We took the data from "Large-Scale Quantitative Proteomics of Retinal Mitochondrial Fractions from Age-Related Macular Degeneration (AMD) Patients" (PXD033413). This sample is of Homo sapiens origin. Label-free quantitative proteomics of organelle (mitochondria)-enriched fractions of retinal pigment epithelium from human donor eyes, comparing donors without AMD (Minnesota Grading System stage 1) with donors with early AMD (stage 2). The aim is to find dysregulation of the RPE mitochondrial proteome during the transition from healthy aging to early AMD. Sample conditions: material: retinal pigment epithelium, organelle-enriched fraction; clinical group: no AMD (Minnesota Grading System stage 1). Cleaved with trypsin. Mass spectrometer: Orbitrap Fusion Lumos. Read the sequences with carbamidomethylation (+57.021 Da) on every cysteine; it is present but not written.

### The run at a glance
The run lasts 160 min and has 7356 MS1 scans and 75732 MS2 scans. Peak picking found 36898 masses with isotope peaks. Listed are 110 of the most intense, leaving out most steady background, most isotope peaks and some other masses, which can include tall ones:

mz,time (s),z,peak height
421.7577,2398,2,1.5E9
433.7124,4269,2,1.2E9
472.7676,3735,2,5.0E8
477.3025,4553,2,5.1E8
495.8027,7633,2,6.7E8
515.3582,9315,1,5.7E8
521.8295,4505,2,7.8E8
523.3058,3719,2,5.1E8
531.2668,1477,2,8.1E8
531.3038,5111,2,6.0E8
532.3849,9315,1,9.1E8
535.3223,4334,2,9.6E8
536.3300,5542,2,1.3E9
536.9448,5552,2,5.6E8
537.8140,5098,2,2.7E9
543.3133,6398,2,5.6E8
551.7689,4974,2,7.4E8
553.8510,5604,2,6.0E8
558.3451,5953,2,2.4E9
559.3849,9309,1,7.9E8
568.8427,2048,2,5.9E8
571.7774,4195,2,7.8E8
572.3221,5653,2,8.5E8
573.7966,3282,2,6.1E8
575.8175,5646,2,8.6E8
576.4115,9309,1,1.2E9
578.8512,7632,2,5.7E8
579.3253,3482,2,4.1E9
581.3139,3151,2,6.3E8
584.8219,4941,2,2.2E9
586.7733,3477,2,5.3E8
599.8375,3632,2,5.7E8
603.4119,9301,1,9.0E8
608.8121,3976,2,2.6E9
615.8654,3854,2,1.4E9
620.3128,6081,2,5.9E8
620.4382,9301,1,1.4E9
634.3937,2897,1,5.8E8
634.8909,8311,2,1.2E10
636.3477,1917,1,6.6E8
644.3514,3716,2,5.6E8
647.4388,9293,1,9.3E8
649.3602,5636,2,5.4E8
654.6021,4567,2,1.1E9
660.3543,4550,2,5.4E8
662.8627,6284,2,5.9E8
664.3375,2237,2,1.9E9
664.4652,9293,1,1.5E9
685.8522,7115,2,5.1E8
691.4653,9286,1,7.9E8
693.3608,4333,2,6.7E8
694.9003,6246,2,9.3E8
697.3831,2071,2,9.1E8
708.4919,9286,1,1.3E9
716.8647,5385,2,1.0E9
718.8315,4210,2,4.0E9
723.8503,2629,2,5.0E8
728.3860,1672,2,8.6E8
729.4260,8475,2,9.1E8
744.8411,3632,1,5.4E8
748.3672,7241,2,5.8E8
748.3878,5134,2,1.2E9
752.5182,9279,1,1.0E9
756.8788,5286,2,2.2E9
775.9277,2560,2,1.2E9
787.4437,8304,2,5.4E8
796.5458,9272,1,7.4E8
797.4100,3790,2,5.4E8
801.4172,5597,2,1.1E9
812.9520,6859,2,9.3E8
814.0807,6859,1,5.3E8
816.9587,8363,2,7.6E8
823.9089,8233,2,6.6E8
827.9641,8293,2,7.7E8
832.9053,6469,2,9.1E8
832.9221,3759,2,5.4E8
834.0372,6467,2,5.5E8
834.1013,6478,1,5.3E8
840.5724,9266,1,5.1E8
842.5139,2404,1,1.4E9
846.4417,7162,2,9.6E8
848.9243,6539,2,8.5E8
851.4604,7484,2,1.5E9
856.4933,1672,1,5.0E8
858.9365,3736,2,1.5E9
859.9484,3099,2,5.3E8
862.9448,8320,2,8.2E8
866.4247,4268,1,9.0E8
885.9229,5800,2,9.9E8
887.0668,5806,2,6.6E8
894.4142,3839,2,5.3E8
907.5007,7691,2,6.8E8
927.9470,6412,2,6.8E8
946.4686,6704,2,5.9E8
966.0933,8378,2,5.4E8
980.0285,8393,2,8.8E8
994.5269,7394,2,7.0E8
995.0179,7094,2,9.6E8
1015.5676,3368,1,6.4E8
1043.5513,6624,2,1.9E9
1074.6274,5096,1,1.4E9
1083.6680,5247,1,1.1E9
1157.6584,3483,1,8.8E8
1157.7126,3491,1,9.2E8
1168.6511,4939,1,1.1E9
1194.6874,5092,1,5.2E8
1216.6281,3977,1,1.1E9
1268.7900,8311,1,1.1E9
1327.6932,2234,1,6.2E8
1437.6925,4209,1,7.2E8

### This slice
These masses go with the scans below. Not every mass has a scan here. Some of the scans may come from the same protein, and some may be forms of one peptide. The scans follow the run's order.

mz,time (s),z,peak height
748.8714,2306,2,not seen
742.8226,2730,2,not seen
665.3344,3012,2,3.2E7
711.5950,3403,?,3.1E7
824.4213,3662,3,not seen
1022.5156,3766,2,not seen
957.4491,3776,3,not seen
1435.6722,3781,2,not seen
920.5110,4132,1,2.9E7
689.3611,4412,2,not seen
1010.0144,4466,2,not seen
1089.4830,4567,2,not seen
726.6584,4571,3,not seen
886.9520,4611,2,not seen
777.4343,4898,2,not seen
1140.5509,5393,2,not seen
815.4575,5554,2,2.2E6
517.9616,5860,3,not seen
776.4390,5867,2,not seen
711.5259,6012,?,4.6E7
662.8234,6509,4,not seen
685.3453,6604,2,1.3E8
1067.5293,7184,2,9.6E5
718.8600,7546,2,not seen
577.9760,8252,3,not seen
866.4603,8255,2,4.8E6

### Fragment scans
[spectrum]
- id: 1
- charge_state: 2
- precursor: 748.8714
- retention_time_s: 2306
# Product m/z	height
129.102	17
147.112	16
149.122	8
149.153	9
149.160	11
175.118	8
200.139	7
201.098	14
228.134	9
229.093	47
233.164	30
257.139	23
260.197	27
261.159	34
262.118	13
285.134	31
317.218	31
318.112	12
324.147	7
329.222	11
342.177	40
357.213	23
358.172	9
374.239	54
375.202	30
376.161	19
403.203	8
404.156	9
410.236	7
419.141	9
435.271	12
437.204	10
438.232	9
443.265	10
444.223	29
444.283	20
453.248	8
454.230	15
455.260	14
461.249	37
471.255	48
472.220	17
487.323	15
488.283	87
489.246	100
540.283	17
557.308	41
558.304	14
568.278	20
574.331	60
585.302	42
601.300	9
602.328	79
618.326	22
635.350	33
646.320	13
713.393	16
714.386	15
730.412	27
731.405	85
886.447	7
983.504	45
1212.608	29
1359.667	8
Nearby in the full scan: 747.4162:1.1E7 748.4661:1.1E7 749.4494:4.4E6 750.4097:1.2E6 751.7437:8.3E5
Fragment annotation: 175.118: y1 +R, 435.271: y3 +FL, 375.202: y6^2 +AQD, 886.447: y7 +H, 983.504: y8 +P, 1212.608: y10 +TQ, 1359.667: y11 +F, 285.134: b2 +HF, 257.139: a2
Match: HFTQPHAQDFLR (0.90)

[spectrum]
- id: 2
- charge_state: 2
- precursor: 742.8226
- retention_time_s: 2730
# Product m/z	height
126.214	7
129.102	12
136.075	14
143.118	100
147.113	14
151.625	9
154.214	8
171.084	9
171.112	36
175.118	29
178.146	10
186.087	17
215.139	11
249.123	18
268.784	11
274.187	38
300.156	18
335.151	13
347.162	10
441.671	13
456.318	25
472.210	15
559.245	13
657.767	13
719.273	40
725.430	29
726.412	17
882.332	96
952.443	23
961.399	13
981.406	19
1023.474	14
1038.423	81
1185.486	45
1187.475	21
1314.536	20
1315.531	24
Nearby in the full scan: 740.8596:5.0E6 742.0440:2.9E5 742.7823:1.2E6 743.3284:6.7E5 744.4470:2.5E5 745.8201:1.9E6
Fragment annotation: 175.118: y1 +R, 335.151: y2 +C, 472.210: y3 +H, 559.245: y4 +S, 719.273: y5 +C, 882.332: y6 +Y, 441.671: y6^2, 981.406: y7 +V, 1038.423: y8 +G, 1185.486: y9 +F, 1314.536: y10 +E, 657.767: y10^2, 171.112: b2 +GI, 300.156: b3 +E, 143.118: a2, 136.075: immonium Y, 1315.531: y10 M+1
Match: GIEFGVYCSHCR (0.99)

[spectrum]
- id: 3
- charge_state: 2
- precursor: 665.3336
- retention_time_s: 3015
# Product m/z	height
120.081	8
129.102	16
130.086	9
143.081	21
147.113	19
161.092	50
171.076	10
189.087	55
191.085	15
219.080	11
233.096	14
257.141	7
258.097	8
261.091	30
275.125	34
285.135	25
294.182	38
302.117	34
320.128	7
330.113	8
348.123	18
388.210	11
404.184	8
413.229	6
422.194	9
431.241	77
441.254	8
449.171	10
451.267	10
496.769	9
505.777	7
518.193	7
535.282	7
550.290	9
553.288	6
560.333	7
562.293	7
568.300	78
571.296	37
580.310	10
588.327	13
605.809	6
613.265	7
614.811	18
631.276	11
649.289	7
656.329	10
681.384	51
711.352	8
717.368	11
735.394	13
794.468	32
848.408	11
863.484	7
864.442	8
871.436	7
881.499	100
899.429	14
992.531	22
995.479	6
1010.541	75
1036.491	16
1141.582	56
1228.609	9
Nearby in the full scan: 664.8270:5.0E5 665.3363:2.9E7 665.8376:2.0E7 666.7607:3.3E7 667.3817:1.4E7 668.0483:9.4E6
Fragment annotation: 147.113: y1 +K, 294.182: y2 +F, 431.241: y3 +H, 568.300: y4 +H, 681.384: y5 +I, 794.468: y6 +L, 881.499: y7 +S, 441.254: y7^2, 1010.541: y8 +E, 505.777: y8^2, 1141.582: y9 +M, 571.296: y9^2, 1228.609: y10 +S, 614.811: y10^2, 189.087: b2 +TS, 320.128: b3 +M, 449.171: b4 +E, 649.289: b6 +SL, 899.429: b8 +IH, 1036.491: b9 +H, 129.102: y1-H2O, 130.086: y1-NH3, 413.229: y3-H2O, 550.290: y4-H2O, 863.484: y7-H2O, 992.531: y8-H2O, 496.769: y8-H2O^2, 562.293: y9-H2O^2, 605.809: y10-H2O^2, 171.076: b2-H2O, 302.117: b3-H2O, 518.193: b5-H2O, 631.276: b6-H2O, 161.092: a2, 871.436: a8, 656.329: precursor-H2O^2, 191.085: internal SM-CO, 219.080: internal SM, 233.096: internal ME-CO, 257.141: internal HF-CO, 261.091: internal ME, 275.125: internal HH, 285.135: internal HF, 330.113: internal SME-H2O, 348.123: internal SME, 388.210: internal IHH, 422.194: internal HHF, 451.267: internal SLIH, 535.282: internal IHHF, 120.081: immonium F
Match: TSMESLIHHFK (0.99)

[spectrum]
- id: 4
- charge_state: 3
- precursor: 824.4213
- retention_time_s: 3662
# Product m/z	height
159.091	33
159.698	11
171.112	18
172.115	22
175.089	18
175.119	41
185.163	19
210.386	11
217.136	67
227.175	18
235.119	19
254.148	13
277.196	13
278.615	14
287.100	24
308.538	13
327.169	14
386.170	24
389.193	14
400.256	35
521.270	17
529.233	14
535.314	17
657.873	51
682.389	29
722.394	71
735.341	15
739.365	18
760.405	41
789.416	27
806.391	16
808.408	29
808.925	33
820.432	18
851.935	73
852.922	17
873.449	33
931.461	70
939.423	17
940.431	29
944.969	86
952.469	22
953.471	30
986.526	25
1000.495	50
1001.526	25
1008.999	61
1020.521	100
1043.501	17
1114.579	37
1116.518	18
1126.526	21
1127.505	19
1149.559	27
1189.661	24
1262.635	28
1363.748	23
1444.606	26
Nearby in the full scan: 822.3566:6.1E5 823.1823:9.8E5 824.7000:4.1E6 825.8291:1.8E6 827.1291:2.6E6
Fragment annotation: 175.119: y1 +R, 820.432: y8, 657.873: y12^2, 722.394: y13^2 +E, 808.408: y15^2 +GD, 851.935: y16^2 +S, 944.969: y17^2 +W, 1008.999: y18^2 +Q, 171.112: b2 +GL, 1000.495: y18-NH3^2, 1043.501: b20-NH3^2, 159.091: immonium W
Match: GLANVQWSGDEPLQRPVTPGGHR (0.90)

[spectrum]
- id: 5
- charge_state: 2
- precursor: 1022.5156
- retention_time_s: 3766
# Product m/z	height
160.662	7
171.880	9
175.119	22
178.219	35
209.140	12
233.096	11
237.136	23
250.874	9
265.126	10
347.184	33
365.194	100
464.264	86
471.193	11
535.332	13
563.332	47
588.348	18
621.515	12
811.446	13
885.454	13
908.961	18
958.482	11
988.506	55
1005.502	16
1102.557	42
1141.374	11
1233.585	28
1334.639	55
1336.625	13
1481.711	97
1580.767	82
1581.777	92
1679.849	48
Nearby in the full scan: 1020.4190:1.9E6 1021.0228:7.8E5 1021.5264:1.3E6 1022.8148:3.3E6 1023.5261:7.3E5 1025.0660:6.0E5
Fragment annotation: 175.119: y1 +R, 588.348: y5, 988.506: y9, 1102.557: y10 +N, 1233.585: y11 +M, 1334.639: y12 +T, 1481.711: y13 +F, 1580.767: y14 +V, 1679.849: y15 +V, 908.961: y16^2 +H, 365.194: b3 +NLH, 464.264: b4 +V, 563.332: b5 +V, 811.446: b7 +FT, 347.184: b3-H2O, 209.140: internal HV-CO, 233.096: internal TM, 237.136: internal HV, 1581.777: y14 M+1
Match: NLHVVFTMNPSSEGLKDR (0.99)

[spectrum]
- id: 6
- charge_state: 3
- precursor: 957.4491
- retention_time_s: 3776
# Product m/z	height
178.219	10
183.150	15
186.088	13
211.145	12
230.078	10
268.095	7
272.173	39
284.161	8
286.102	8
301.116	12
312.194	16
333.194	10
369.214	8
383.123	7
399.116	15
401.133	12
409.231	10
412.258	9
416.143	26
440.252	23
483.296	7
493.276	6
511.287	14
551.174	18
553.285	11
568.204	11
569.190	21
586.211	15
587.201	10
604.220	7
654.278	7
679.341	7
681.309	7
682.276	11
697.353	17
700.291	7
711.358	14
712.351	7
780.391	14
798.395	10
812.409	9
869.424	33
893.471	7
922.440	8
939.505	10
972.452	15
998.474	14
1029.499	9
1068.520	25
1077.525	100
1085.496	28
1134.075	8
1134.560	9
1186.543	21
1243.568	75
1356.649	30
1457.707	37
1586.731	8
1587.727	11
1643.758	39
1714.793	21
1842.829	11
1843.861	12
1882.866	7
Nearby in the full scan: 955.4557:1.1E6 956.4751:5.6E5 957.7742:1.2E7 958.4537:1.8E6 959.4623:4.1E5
Fragment annotation: 272.173: y2 +PR, 409.231: y3 +H, 553.285: y5 +GS, 711.358: y7 +SA, 812.409: y8 +T, 869.424: y9 +G, 998.474: y10 +E, 1186.543: y12 +TS, 1243.568: y13 +G, 1356.649: y14 +L, 1457.707: y15 +T, 1586.731: y16 +E, 1643.758: y17 +G, 1714.793: y18 +A, 1842.829: y20 +GA, 972.452: y21^2 +T, 1077.525: y23^2 +PL, 1134.075: y24^2 +I, 186.088: b2 +AN, 301.116: b3 +D, 416.143: b4 +D, 604.220: b6 +ST, 1085.496: b11, 1068.520: y23-H2O^2, 399.116: b4-NH3, 586.211: b6-H2O, 587.201: b6-NH3, 700.291: b7-NH3, 183.150: internal IP-CO, 211.145: internal IP, 230.078: internal ND, 312.194: internal TIP, 369.214: internal PLTG, 440.252: internal PLTGA, 511.287: internal PLTGAA, 1587.727: y16 M+1
Match: ANDDSTIPLTGAAGETLGTSEGTSAGSHPR (0.99)

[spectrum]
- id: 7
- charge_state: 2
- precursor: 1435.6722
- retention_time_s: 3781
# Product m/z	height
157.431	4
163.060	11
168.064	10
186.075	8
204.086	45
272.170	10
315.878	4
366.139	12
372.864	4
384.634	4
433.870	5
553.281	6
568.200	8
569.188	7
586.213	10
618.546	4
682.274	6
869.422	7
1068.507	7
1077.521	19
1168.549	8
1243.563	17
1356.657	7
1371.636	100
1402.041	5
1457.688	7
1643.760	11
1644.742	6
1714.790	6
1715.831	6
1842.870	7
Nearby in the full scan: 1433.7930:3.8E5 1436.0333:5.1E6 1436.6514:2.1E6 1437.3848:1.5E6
The same neutral mass as scan 6, at another charge and at about the same time. Recurring here: scan 6's y5, y9, y13, y14, y15, y17, y18 and y23^2.
Fragment annotation: 272.170: y2 +PR, 553.281: y5 +GSH, 869.422: y9, 1243.563: y13, 1356.657: y14 +L, 1457.688: y15 +T, 1643.760: y17 +GE, 1714.790: y18 +A, 1842.870: y20 +GA, 1077.521: y23^2 +PLT, 1168.549: y12-H2O, 1068.507: y23-H2O^2, 586.213: b6-H2O
Match: ANDDSTIPLTGAAGETLGTSEGTSAGSHPR (0.90)

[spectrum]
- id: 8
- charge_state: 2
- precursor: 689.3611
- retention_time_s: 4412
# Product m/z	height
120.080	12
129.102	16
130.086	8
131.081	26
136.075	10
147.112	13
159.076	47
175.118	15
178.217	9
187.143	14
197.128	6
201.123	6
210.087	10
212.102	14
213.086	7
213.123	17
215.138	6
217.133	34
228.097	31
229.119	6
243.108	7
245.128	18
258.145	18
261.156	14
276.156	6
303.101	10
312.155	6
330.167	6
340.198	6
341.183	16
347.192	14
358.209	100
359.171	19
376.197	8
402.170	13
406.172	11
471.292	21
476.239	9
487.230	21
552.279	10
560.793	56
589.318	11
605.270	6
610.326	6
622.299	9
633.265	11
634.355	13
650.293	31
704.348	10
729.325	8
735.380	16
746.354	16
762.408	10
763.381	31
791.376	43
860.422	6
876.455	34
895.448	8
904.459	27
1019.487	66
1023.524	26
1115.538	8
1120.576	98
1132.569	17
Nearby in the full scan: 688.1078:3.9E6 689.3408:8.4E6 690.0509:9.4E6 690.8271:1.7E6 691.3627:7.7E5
Fragment annotation: 147.112: y1 +K, 261.156: y2 +N, 358.209: y3 +P, 471.292: y4 +L, 634.355: y5 +Y, 762.408: y6 +Q, 876.455: y7 +N, 1023.524: y8 +F, 1120.576: y9 +P, 560.793: y9^2, 610.326: y10^2 +V, 159.076: b2 +SA, 258.145: b3 +V, 129.102: y1-H2O, 130.086: y1-NH3, 340.198: y3-H2O, 341.183: y3-NH3, 552.279: y9-NH3^2, 131.081: a2, 197.128: internal VP, 212.102: internal PN, 217.133: internal PF-CO, 243.108: internal NQ, 245.128: internal PF, 359.171: internal PFN, 406.172: internal NQY, 487.230: internal PFNQ, 650.293: internal PFNQY, 763.381: internal PFNQYL, 120.080: immonium F, 136.075: immonium Y
Match: SAVPFNQYLPNK (0.99)
Likely also present: GSTLDLSDLEAEK [z=2] - 276.156: y2, 347.192: y3, 589.318: y5, 704.348: y6, 791.376: y7, 904.459: y8, 1019.487: y9, 1132.569: y10

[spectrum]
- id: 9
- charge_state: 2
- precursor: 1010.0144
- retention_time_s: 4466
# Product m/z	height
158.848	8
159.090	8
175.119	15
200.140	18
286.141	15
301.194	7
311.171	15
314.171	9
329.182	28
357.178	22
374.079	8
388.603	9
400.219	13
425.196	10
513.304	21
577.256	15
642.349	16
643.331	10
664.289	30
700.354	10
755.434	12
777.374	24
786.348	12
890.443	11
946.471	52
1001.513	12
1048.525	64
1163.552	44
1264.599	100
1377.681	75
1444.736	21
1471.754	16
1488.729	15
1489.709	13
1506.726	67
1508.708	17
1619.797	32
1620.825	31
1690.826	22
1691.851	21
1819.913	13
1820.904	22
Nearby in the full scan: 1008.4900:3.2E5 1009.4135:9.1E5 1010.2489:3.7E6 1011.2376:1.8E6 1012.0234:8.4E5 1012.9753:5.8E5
Fragment annotation: 175.119: y1 +R, 577.256: y5, 664.289: y6 +S, 777.374: y7 +L, 890.443: y8 +L, 1048.525: y10 +TG, 1163.552: y11 +D, 1264.599: y12 +T, 1377.681: y13 +L, 1506.726: y14 +E, 1619.797: y15 +L, 1690.826: y16 +A, 1819.913: y17 +E, 200.140: b2 +AK, 329.182: b3 +E, 400.219: b4 +A, 513.304: b5 +L, 642.349: b6 +E, 755.434: b7 +L, 1488.729: y14-H2O, 1489.709: y14-NH3, 311.171: b3-H2O, 1001.513: precursor-NH3^2, 314.171: internal EAL, 1820.904: y17 M+1
Match: AKEALELTDTGLLSGSEER (0.99)

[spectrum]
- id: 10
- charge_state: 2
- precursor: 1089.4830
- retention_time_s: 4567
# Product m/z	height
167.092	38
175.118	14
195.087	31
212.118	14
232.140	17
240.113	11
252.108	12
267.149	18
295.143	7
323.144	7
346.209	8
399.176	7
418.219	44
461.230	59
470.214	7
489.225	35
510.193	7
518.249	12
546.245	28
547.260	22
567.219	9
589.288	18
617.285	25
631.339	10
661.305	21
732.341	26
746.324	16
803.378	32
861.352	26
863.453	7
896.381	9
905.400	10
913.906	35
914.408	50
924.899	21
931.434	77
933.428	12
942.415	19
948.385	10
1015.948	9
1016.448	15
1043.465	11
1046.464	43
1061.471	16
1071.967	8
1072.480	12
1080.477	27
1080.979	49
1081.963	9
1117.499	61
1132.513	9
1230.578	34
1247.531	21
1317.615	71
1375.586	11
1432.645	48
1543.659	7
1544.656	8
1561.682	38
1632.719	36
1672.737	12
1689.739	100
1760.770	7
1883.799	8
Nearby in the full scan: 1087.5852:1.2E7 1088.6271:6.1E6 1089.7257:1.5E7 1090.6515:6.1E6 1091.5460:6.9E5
Fragment annotation: 175.118: y1 +R, 232.140: y2 +G, 418.219: y3 +W, 547.260: y4 +E, 661.305: y5 +N, 732.341: y6 +A, 803.378: y7 +A, 931.434: y8 +Q, 1046.464: y9 +D, 1117.499: y10 +A, 1230.578: y11 +L, 1317.615: y12 +S, 1432.645: y13 +D, 1561.682: y14 +E, 1632.719: y15 +A, 1689.739: y16 +G, 913.906: y17^2 +H, 942.415: y18^2 +G, 1015.948: y19^2 +F, 295.143: b2 +FF, 489.225: b4 +GH, 546.245: b5 +G, 617.285: b6 +A, 746.324: b7 +E, 861.352: b8 +D, 948.385: b9 +S, 1061.471: b10 +L, 1132.513: b11 +A, 1247.531: b12 +D, 1375.586: b13 +Q, 914.408: y8-NH3, 1544.656: y14-NH3, 905.400: y17-NH3^2, 1043.465: b10-H2O, 267.149: a2, 461.230: a4, 518.249: a5, 589.288: a6, 1080.477: precursor-H2O^2, 1080.979: precursor-NH3^2, 167.092: internal GH-CO, 195.087: internal GH, 252.108: internal GHG, 323.144: internal GHGA, 399.176: internal FGHG, 1016.448: y19^2 M+1
Match: FFGHGAEDSLADQAANEWGR (0.99)

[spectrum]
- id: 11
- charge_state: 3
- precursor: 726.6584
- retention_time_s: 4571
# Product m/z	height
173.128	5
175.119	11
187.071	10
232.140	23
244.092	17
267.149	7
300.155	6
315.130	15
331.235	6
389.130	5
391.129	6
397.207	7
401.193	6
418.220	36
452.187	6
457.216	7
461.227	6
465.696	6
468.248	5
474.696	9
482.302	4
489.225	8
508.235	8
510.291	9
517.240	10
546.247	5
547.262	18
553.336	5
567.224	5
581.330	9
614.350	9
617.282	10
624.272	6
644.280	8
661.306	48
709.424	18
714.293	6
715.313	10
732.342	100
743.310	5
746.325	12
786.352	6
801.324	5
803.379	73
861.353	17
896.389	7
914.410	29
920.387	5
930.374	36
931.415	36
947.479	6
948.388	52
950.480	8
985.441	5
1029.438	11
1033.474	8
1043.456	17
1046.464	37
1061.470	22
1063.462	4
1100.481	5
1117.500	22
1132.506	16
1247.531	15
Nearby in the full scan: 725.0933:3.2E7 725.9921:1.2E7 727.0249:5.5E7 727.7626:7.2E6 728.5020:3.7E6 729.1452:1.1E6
Same neutral mass as scan 10, at another charge and at about the same time. Recurring here: scan 10's y2, y3, y4, y5, y6, y7, y9 and y10.
Fragment annotation: 175.119: y1 +R, 232.140: y2 +G, 418.220: y3 +W, 547.262: y4 +E, 661.306: y5 +N, 732.342: y6 +A, 803.379: y7 +A, 1046.464: y9 +DQ, 1117.500: y10 +A, 489.225: b4, 546.247: b5 +G, 617.282: b6 +A, 746.325: b7 +E, 861.353: b8 +D, 948.388: b9 +S, 474.696: b9^2, 1061.470: b10 +L, 1132.506: b11 +A, 1247.531: b12 +D, 624.272: b12^2, 401.193: y3-NH3, 644.280: y5-NH3, 715.313: y6-NH3, 786.352: y7-NH3, 914.410: y8-NH3, 457.216: y8-H2O^2, 1029.438: y9-NH3, 1100.481: y10-NH3, 930.374: b9-H2O, 465.696: b9-H2O^2, 1043.456: b10-H2O, 267.149: a2, 461.227: a4, 920.387: a9, 1033.474: a10, 187.071: internal AD, 244.092: internal DQ, 300.155: internal LAD, 315.130: internal ADQ
Match: FFGHGAEDSLADQAANEWGR (0.99)

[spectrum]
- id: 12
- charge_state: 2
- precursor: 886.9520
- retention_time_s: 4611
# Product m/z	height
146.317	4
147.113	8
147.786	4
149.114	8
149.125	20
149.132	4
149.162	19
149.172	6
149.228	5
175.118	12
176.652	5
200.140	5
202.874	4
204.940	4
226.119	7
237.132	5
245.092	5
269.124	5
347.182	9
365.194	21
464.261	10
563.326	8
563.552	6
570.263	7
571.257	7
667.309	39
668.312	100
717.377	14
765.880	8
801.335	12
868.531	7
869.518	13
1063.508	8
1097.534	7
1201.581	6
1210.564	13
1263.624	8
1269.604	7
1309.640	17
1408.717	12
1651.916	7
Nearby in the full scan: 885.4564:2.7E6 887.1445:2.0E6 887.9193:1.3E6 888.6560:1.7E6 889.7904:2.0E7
Against scan 5, the neutral mass is about 271.13 Da lighter. Shared peaks include scan 5's b3, b4 and b5. Moved by the same mass: scan 5's y9 to 717.377 (y7 here), y12 to 1063.508 (y10 here), y13 to 1210.564 (y11 here), y14 to 1309.640 (y12 here), y15 to 1408.717 (y13 here).
Fragment annotation: 147.113: y1 +K, 717.377: y7, 1063.508: y10 +TMN, 1210.564: y11 +F, 1309.640: y12 +V, 1408.717: y13 +V, 365.194: b3 +NLH, 464.261: b4 +V, 563.326: b5 +V, 347.182: b3-H2O, 200.140: a2
Match: NLHVVFTMNPSSEGLK (0.90)

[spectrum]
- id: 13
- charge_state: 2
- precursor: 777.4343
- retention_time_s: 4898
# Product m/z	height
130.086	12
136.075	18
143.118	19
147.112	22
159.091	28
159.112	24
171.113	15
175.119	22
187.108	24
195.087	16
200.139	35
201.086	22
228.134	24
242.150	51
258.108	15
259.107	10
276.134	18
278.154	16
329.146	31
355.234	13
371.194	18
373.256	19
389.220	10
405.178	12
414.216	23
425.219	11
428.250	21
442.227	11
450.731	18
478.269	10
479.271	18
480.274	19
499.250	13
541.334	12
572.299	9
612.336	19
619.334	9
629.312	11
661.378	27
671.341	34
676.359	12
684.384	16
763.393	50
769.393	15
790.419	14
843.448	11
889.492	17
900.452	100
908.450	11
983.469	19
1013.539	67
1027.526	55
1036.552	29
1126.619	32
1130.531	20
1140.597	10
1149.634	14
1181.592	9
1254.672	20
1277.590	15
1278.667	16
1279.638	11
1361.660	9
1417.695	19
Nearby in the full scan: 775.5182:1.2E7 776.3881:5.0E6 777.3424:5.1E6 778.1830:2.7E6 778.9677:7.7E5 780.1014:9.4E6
Fragment annotation: 175.119: y1 +R, 373.256: y3 +VV, 676.359: y6 +TSD, 763.393: y7 +S, 900.452: y8 +H, 450.731: y8^2, 1013.539: y9 +L, 1126.619: y10 +L, 1254.672: y11 +Q, 684.384: y12^2 +L, 187.108: b2 +SV, 428.250: b4 +LQ, 541.334: b5 +L, 619.334: y11-NH3^2, 159.112: a2, 355.234: internal LQL
Match: SVLQLLHSTSDVVR (0.99)
Likely also present: HGFNQQTLGFFMK [z=2] - 147.112: y1, 195.087: b2, 278.154: y2, 425.219: y3, 629.312: y5, 843.448: y7, 983.469: b9, 1130.531: b10, 1417.695: y12

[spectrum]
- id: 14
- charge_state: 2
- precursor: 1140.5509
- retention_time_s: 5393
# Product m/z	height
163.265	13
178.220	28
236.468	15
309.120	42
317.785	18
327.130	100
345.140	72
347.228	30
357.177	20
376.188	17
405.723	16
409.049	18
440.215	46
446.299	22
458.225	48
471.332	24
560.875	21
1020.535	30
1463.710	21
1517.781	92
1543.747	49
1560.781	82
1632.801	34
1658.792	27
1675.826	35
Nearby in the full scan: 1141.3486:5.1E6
Fragment annotation: 347.228: y3 +TVK, 446.299: y4 +V, 1020.535: y9, 1463.710: y13, 1560.781: y14 +P, 1675.826: y15 +D, 345.140: b3 +ESQ, 458.225: b4 +L, 1543.747: y14-NH3, 1658.792: y15-NH3, 327.130: b3-H2O, 440.215: b4-H2O, 357.177: internal DLQ, 376.188: internal LFD
Match: ESQLFDPSDLQDTSNR(+0.98)VTVK (0.90)

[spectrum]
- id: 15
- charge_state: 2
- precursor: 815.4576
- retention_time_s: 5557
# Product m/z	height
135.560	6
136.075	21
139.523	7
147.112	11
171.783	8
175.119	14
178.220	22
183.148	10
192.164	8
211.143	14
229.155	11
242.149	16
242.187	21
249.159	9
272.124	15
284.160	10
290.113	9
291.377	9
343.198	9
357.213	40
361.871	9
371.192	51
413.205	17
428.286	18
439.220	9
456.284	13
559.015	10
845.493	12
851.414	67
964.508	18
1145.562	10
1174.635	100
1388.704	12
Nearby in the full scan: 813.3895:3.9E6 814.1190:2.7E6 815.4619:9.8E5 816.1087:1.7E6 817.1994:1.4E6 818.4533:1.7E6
Fragment annotation: 147.112: y1 +K, 439.220: y3 +YE, 851.414: y7, 964.508: y8 +L, 1174.635: y10 +PL, 242.187: b2 +LK, 357.213: b3 +D, 456.284: b4 +V, 428.286: a4, 183.148: internal PL-CO, 211.143: internal PL, 343.198: internal KDV, 413.205: internal PSLD, 136.075: immonium Y
Match: LKDVPLLPSLDYEK (0.99)

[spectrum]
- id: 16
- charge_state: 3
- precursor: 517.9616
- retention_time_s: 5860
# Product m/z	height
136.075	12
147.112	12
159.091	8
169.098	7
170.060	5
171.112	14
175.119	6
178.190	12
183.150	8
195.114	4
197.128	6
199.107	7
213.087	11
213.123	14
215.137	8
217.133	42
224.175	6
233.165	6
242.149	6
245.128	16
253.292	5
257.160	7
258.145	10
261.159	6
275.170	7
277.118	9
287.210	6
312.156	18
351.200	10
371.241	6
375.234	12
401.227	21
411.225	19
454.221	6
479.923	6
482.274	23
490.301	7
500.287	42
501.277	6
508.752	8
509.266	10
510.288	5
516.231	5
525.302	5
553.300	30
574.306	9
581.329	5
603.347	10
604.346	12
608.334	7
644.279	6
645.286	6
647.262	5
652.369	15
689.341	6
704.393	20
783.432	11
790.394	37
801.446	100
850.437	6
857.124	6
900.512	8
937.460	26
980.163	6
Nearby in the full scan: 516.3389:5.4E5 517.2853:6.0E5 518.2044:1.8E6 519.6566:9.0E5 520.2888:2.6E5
Fragment annotation: 175.119: y1 +R, 375.234: y3 +TV, 603.347: y5 +LD, 704.393: y6 +T, 801.446: y7 +P, 401.227: y7^2, 900.512: y8 +V, 171.112: b2 +VA, 242.149: b3 +A, 553.300: b6 +PDV, 652.369: b7 +V, 257.160: y2-NH3, 783.432: y7-H2O, 525.302: a6, 312.156: internal PDV, 411.225: internal PDVV, 510.288: internal PDVVV
Match: VAAPDVVVPTLDTVR (0.99)

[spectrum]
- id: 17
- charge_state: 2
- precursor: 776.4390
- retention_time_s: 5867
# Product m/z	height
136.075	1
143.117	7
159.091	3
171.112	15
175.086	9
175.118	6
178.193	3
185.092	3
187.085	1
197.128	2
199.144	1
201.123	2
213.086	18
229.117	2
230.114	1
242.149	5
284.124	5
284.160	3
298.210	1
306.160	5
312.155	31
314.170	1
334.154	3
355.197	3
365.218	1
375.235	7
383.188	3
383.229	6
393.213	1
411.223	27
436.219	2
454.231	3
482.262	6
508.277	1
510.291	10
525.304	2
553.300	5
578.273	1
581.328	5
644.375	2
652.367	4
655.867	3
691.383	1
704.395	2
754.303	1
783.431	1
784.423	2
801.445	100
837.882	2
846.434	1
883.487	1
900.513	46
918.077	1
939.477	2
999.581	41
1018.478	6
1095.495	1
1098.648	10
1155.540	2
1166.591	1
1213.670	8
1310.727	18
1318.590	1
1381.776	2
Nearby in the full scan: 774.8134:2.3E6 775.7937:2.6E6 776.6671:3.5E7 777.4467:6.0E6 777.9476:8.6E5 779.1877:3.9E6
The same neutral mass as scan 16, at another charge and at about the same time. Recurring here: that scan's b3, b6, b7, y1, y3, y6, y7 and y8.
Fragment annotation: 175.118: y1 +R, 375.235: y3 +TV, 704.395: y6 +TLD, 801.445: y7 +P, 900.513: y8 +V, 999.581: y9 +V, 1098.648: y10 +V, 1213.670: y11 +D, 1310.727: y12 +P, 655.867: y12^2, 1381.776: y13 +A, 691.383: y13^2, 171.112: b2 +VA, 242.149: b3 +A, 454.231: b5 +PD, 553.300: b6 +V, 652.367: b7 +V, 783.431: y7-H2O, 784.423: y7-NH3, 883.487: y8-NH3, 436.219: b5-H2O, 143.117: a2, 525.304: a6, 185.092: internal PD-CO, 197.128: internal VP, 199.144: internal VV, 201.123: internal TV, 213.086: internal PD, 229.117: internal LD, 284.124: internal APD, 298.210: internal VVV, 312.155: internal PDV, 314.170: internal DVV, 411.223: internal PDVV, 510.291: internal PDVVV
Match: VAAPDVVVPTLDTVR (0.99)
Likely also present: FWEVISDEHGIDPTGTYHGDSDLQLDR [z=4] - 334.154: b2, 644.375: y5, 846.434: y7, 1018.478: y9, 1155.540: y10

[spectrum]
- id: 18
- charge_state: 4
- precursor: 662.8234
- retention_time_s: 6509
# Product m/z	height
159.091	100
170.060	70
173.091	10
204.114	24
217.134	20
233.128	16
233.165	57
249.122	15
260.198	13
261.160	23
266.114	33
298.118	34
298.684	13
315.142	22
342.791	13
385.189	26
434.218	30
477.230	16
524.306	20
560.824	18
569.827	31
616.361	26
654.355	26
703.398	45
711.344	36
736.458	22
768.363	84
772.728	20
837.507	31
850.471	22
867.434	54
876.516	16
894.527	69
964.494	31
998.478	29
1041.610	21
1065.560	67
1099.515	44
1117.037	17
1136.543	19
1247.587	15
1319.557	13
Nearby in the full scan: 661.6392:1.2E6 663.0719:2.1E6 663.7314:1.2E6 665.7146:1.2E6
Fragment annotation: 477.230: y4, 711.344: y6 +PH, 768.363: y7 +G, 867.434: y8 +V, 434.218: y8^2, 998.478: y9 +M, 1099.515: y10 +T, 1117.037: y20^2, 315.142: b2 +WQ, 298.118: b2-NH3, 385.189: internal MVGP, 159.091: immonium W
Match: WQTAGMFRPFVEVTMVGPHQSDK (0.90)
Likely also present: LFTNFSGADLLK [z=2] - 260.198: y2, 261.160: b2, 616.361: y6, 703.398: y7, 850.471: y8, 1065.560: y10

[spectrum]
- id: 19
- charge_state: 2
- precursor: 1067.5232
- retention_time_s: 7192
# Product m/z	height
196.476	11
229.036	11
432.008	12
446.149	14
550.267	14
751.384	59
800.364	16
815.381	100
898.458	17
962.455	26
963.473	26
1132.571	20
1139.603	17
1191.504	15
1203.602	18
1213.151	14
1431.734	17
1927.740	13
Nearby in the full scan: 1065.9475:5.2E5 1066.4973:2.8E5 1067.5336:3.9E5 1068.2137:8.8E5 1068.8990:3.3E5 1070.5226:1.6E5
Fragment annotation: 815.381: y7, 962.455: y8 +F, 1132.571: y10 +GL, 1203.602: y11 +A, 751.384: y14^2 +ANL, 898.458: y8-CH4SO, 1139.603: y11-CH4SO, 800.364: b8-H2O
Match: TLMSAEANLAGLFPPNGM(+15.99)QR (0.90)

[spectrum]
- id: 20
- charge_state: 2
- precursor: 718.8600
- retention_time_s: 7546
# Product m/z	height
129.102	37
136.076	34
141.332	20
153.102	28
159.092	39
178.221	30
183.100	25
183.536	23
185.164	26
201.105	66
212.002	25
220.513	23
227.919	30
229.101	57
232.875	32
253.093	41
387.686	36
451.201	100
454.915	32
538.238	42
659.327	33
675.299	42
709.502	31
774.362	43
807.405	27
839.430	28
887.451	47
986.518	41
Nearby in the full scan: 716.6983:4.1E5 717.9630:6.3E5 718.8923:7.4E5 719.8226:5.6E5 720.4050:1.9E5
Fragment annotation: 451.201: y4, 253.093: b2 +DH, 538.238: b4 +WV, 675.299: b5 +H, 774.362: b6 +V, 387.686: b6^2, 887.451: b7 +L, 986.518: b8 +V, 201.105: internal PM-CO, 229.101: internal PM, 159.092: immonium W
Match: DHWVHVLVPMGF (0.99)

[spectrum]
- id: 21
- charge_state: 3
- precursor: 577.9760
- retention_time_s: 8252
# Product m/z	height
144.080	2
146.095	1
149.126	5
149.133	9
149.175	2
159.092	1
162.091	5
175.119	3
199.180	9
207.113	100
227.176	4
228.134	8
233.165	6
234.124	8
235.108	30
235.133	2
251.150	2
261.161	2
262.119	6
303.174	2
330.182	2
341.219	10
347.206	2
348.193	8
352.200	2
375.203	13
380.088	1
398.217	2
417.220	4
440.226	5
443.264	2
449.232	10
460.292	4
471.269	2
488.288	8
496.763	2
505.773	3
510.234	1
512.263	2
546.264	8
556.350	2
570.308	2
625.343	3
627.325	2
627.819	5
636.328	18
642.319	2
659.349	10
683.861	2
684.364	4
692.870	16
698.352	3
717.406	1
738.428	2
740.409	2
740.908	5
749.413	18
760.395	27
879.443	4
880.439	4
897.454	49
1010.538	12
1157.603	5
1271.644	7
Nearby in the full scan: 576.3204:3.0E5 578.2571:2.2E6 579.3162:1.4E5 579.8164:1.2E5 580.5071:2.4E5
Fragment annotation: 175.119: y1 +R, 303.174: y2 +Q, 417.220: y3 +N, 546.264: y4 +E, 659.349: y5 +L, 760.395: y6 +T, 897.454: y7 +H, 449.232: y7^2, 1010.538: y8 +I, 505.773: y8^2, 1157.603: y9 +F, 1271.644: y10 +N, 636.328: y10^2, 692.870: y11^2 +I, 749.413: y12^2 +L, 235.108: b2 +SF, 348.193: b3 +L, 642.319: y5-NH3, 879.443: y7-H2O, 440.226: y7-H2O^2, 496.763: y8-H2O^2, 627.325: y10-H2O^2, 627.819: y10-NH3^2, 683.861: y11-H2O^2, 740.409: y12-H2O^2, 443.264: b4-H2O, 207.113: a2, 199.180: internal LI-CO, 227.176: internal LI, 228.134: internal IN, 233.165: internal FL-CO, 234.124: internal NF-CO, 251.150: internal IH, 261.161: internal FL, 262.119: internal NF, 341.219: internal LIN, 352.200: internal IHT, 375.203: internal INF, 398.217: internal FIH, 488.288: internal FLIN, 512.263: internal NFIH, 880.439: y7-H2O M+1
Match: SFLINFIHTLENQR (0.99)

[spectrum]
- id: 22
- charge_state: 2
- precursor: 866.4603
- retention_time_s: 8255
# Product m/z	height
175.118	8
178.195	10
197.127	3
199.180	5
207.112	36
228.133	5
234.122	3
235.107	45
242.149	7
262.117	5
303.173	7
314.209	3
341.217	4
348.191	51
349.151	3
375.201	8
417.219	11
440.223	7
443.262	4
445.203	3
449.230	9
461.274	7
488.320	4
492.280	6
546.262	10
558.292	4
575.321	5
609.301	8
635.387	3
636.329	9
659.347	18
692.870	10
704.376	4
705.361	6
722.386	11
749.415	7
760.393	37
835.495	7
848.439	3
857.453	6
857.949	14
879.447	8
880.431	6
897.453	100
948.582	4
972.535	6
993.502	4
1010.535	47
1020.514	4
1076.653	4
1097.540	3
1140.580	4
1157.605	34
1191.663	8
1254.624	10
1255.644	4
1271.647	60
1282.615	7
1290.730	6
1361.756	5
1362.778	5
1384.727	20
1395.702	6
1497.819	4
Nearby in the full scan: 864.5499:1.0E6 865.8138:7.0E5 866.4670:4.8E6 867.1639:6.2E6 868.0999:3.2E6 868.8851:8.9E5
The same neutral mass as scan 21, in a different charge state and at about the same time. Recurring here: scan 21's y7, y7^2, y8, y9, y10, y10^2, y11^2 and y12^2.
Fragment annotation: 175.118: y1 +R, 303.173: y2 +Q, 417.219: y3 +N, 546.262: y4 +E, 659.347: y5 +L, 760.393: y6 +T, 897.453: y7 +H, 449.230: y7^2, 1010.535: y8 +I, 1157.605: y9 +F, 1271.647: y10 +N, 636.329: y10^2, 1384.727: y11 +I, 692.870: y11^2, 1497.819: y12 +L, 749.415: y12^2, 235.107: b2 +SF, 348.191: b3 +L, 461.274: b4 +I, 575.321: b5 +N, 722.386: b6 +F, 972.535: b8 +IH, 879.447: y7-H2O, 880.431: y7-NH3, 440.223: y7-H2O^2, 993.502: y8-NH3, 1140.580: y9-NH3, 1254.624: y10-NH3, 443.262: b4-H2O, 558.292: b5-NH3, 704.376: b6-H2O, 705.361: b6-NH3, 207.112: a2, 857.453: precursor-H2O^2, 857.949: precursor-NH3^2, 228.133: internal IN, 234.122: internal NF-CO, 262.117: internal NF, 341.217: internal LIN, 375.201: internal INF
Match: SFLINFIHTLENQR (0.99)

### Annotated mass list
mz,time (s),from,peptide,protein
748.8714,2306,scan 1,HFTQPHAQDFLR,ACSF3
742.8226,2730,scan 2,GIEFGVYCSHCR,WDR59
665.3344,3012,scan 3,TSMESLIHHFK,NDUFS2
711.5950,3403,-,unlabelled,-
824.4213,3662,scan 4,GLANVQWSGDEPLQRPVTPGGHR,ARMC9
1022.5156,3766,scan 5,NLHVVFTMNPSSEGLKDR,DYNC1H1
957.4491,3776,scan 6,ANDDSTIPLTGAAGETLGTSEGTSAGSHPR,SLC20A2
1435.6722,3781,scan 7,ANDDSTIPLTGAAGETLGTSEGTSAGSHPR,SLC20A2
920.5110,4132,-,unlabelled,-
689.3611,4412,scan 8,SAVPFNQYLPNK,LIMCH1
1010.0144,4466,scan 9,AKEALELTDTGLLSGSEER,DYNC1H1
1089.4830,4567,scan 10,FFGHGAEDSLADQAANEWGR,SAA1
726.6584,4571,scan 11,FFGHGAEDSLADQAANEWGR,SAA1
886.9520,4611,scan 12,NLHVVFTMNPSSEGLK,DYNC1H1
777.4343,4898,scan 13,SVLQLLHSTSDVVR,ARMC9
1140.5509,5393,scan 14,ESQLFDPSDLQDTSNR(+0.98)VTVK,LIMCH1
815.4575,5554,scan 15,LKDVPLLPSLDYEK,ARMC9
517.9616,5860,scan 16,VAAPDVVVPTLDTVR,DYNC1H1
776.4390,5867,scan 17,VAAPDVVVPTLDTVR,DYNC1H1
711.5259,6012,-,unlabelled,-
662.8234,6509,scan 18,WQTAGMFRPFVEVTMVGPHQSDK,UNC13B
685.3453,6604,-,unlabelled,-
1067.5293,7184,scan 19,TLMSAEANLAGLFPPNGM(+15.99)QR,ACP2
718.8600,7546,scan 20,DHWVHVLVPMGF,NDUFB1
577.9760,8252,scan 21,SFLINFIHTLENQR,PLXNB2
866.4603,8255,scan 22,SFLINFIHTLENQR,PLXNB2

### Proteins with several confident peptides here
- Scans 4, 13 and 15: 3 peptides of LisH domain-containing protein ARMC9 (ARMC9, Q7Z3E5). These scans cover residues 307-320, 375-388 and 638-660 of its 818 residues.
- Scans 5, 9, 12, 16 and 17: 4 peptides of Cytoplasmic dynein 1 heavy chain 1 (DYNC1H1, Q14204). These scans cover residues 1300-1318, 2562-2576 and 3061-3078 of its 4646 residues.
- Scans 8 and 14: 2 peptides of LIM and calponin homology domains-containing protein 1 (LIMCH1, Q9UPQ0). These scans cover residues 96-115 and 262-273 of its 1083 residues.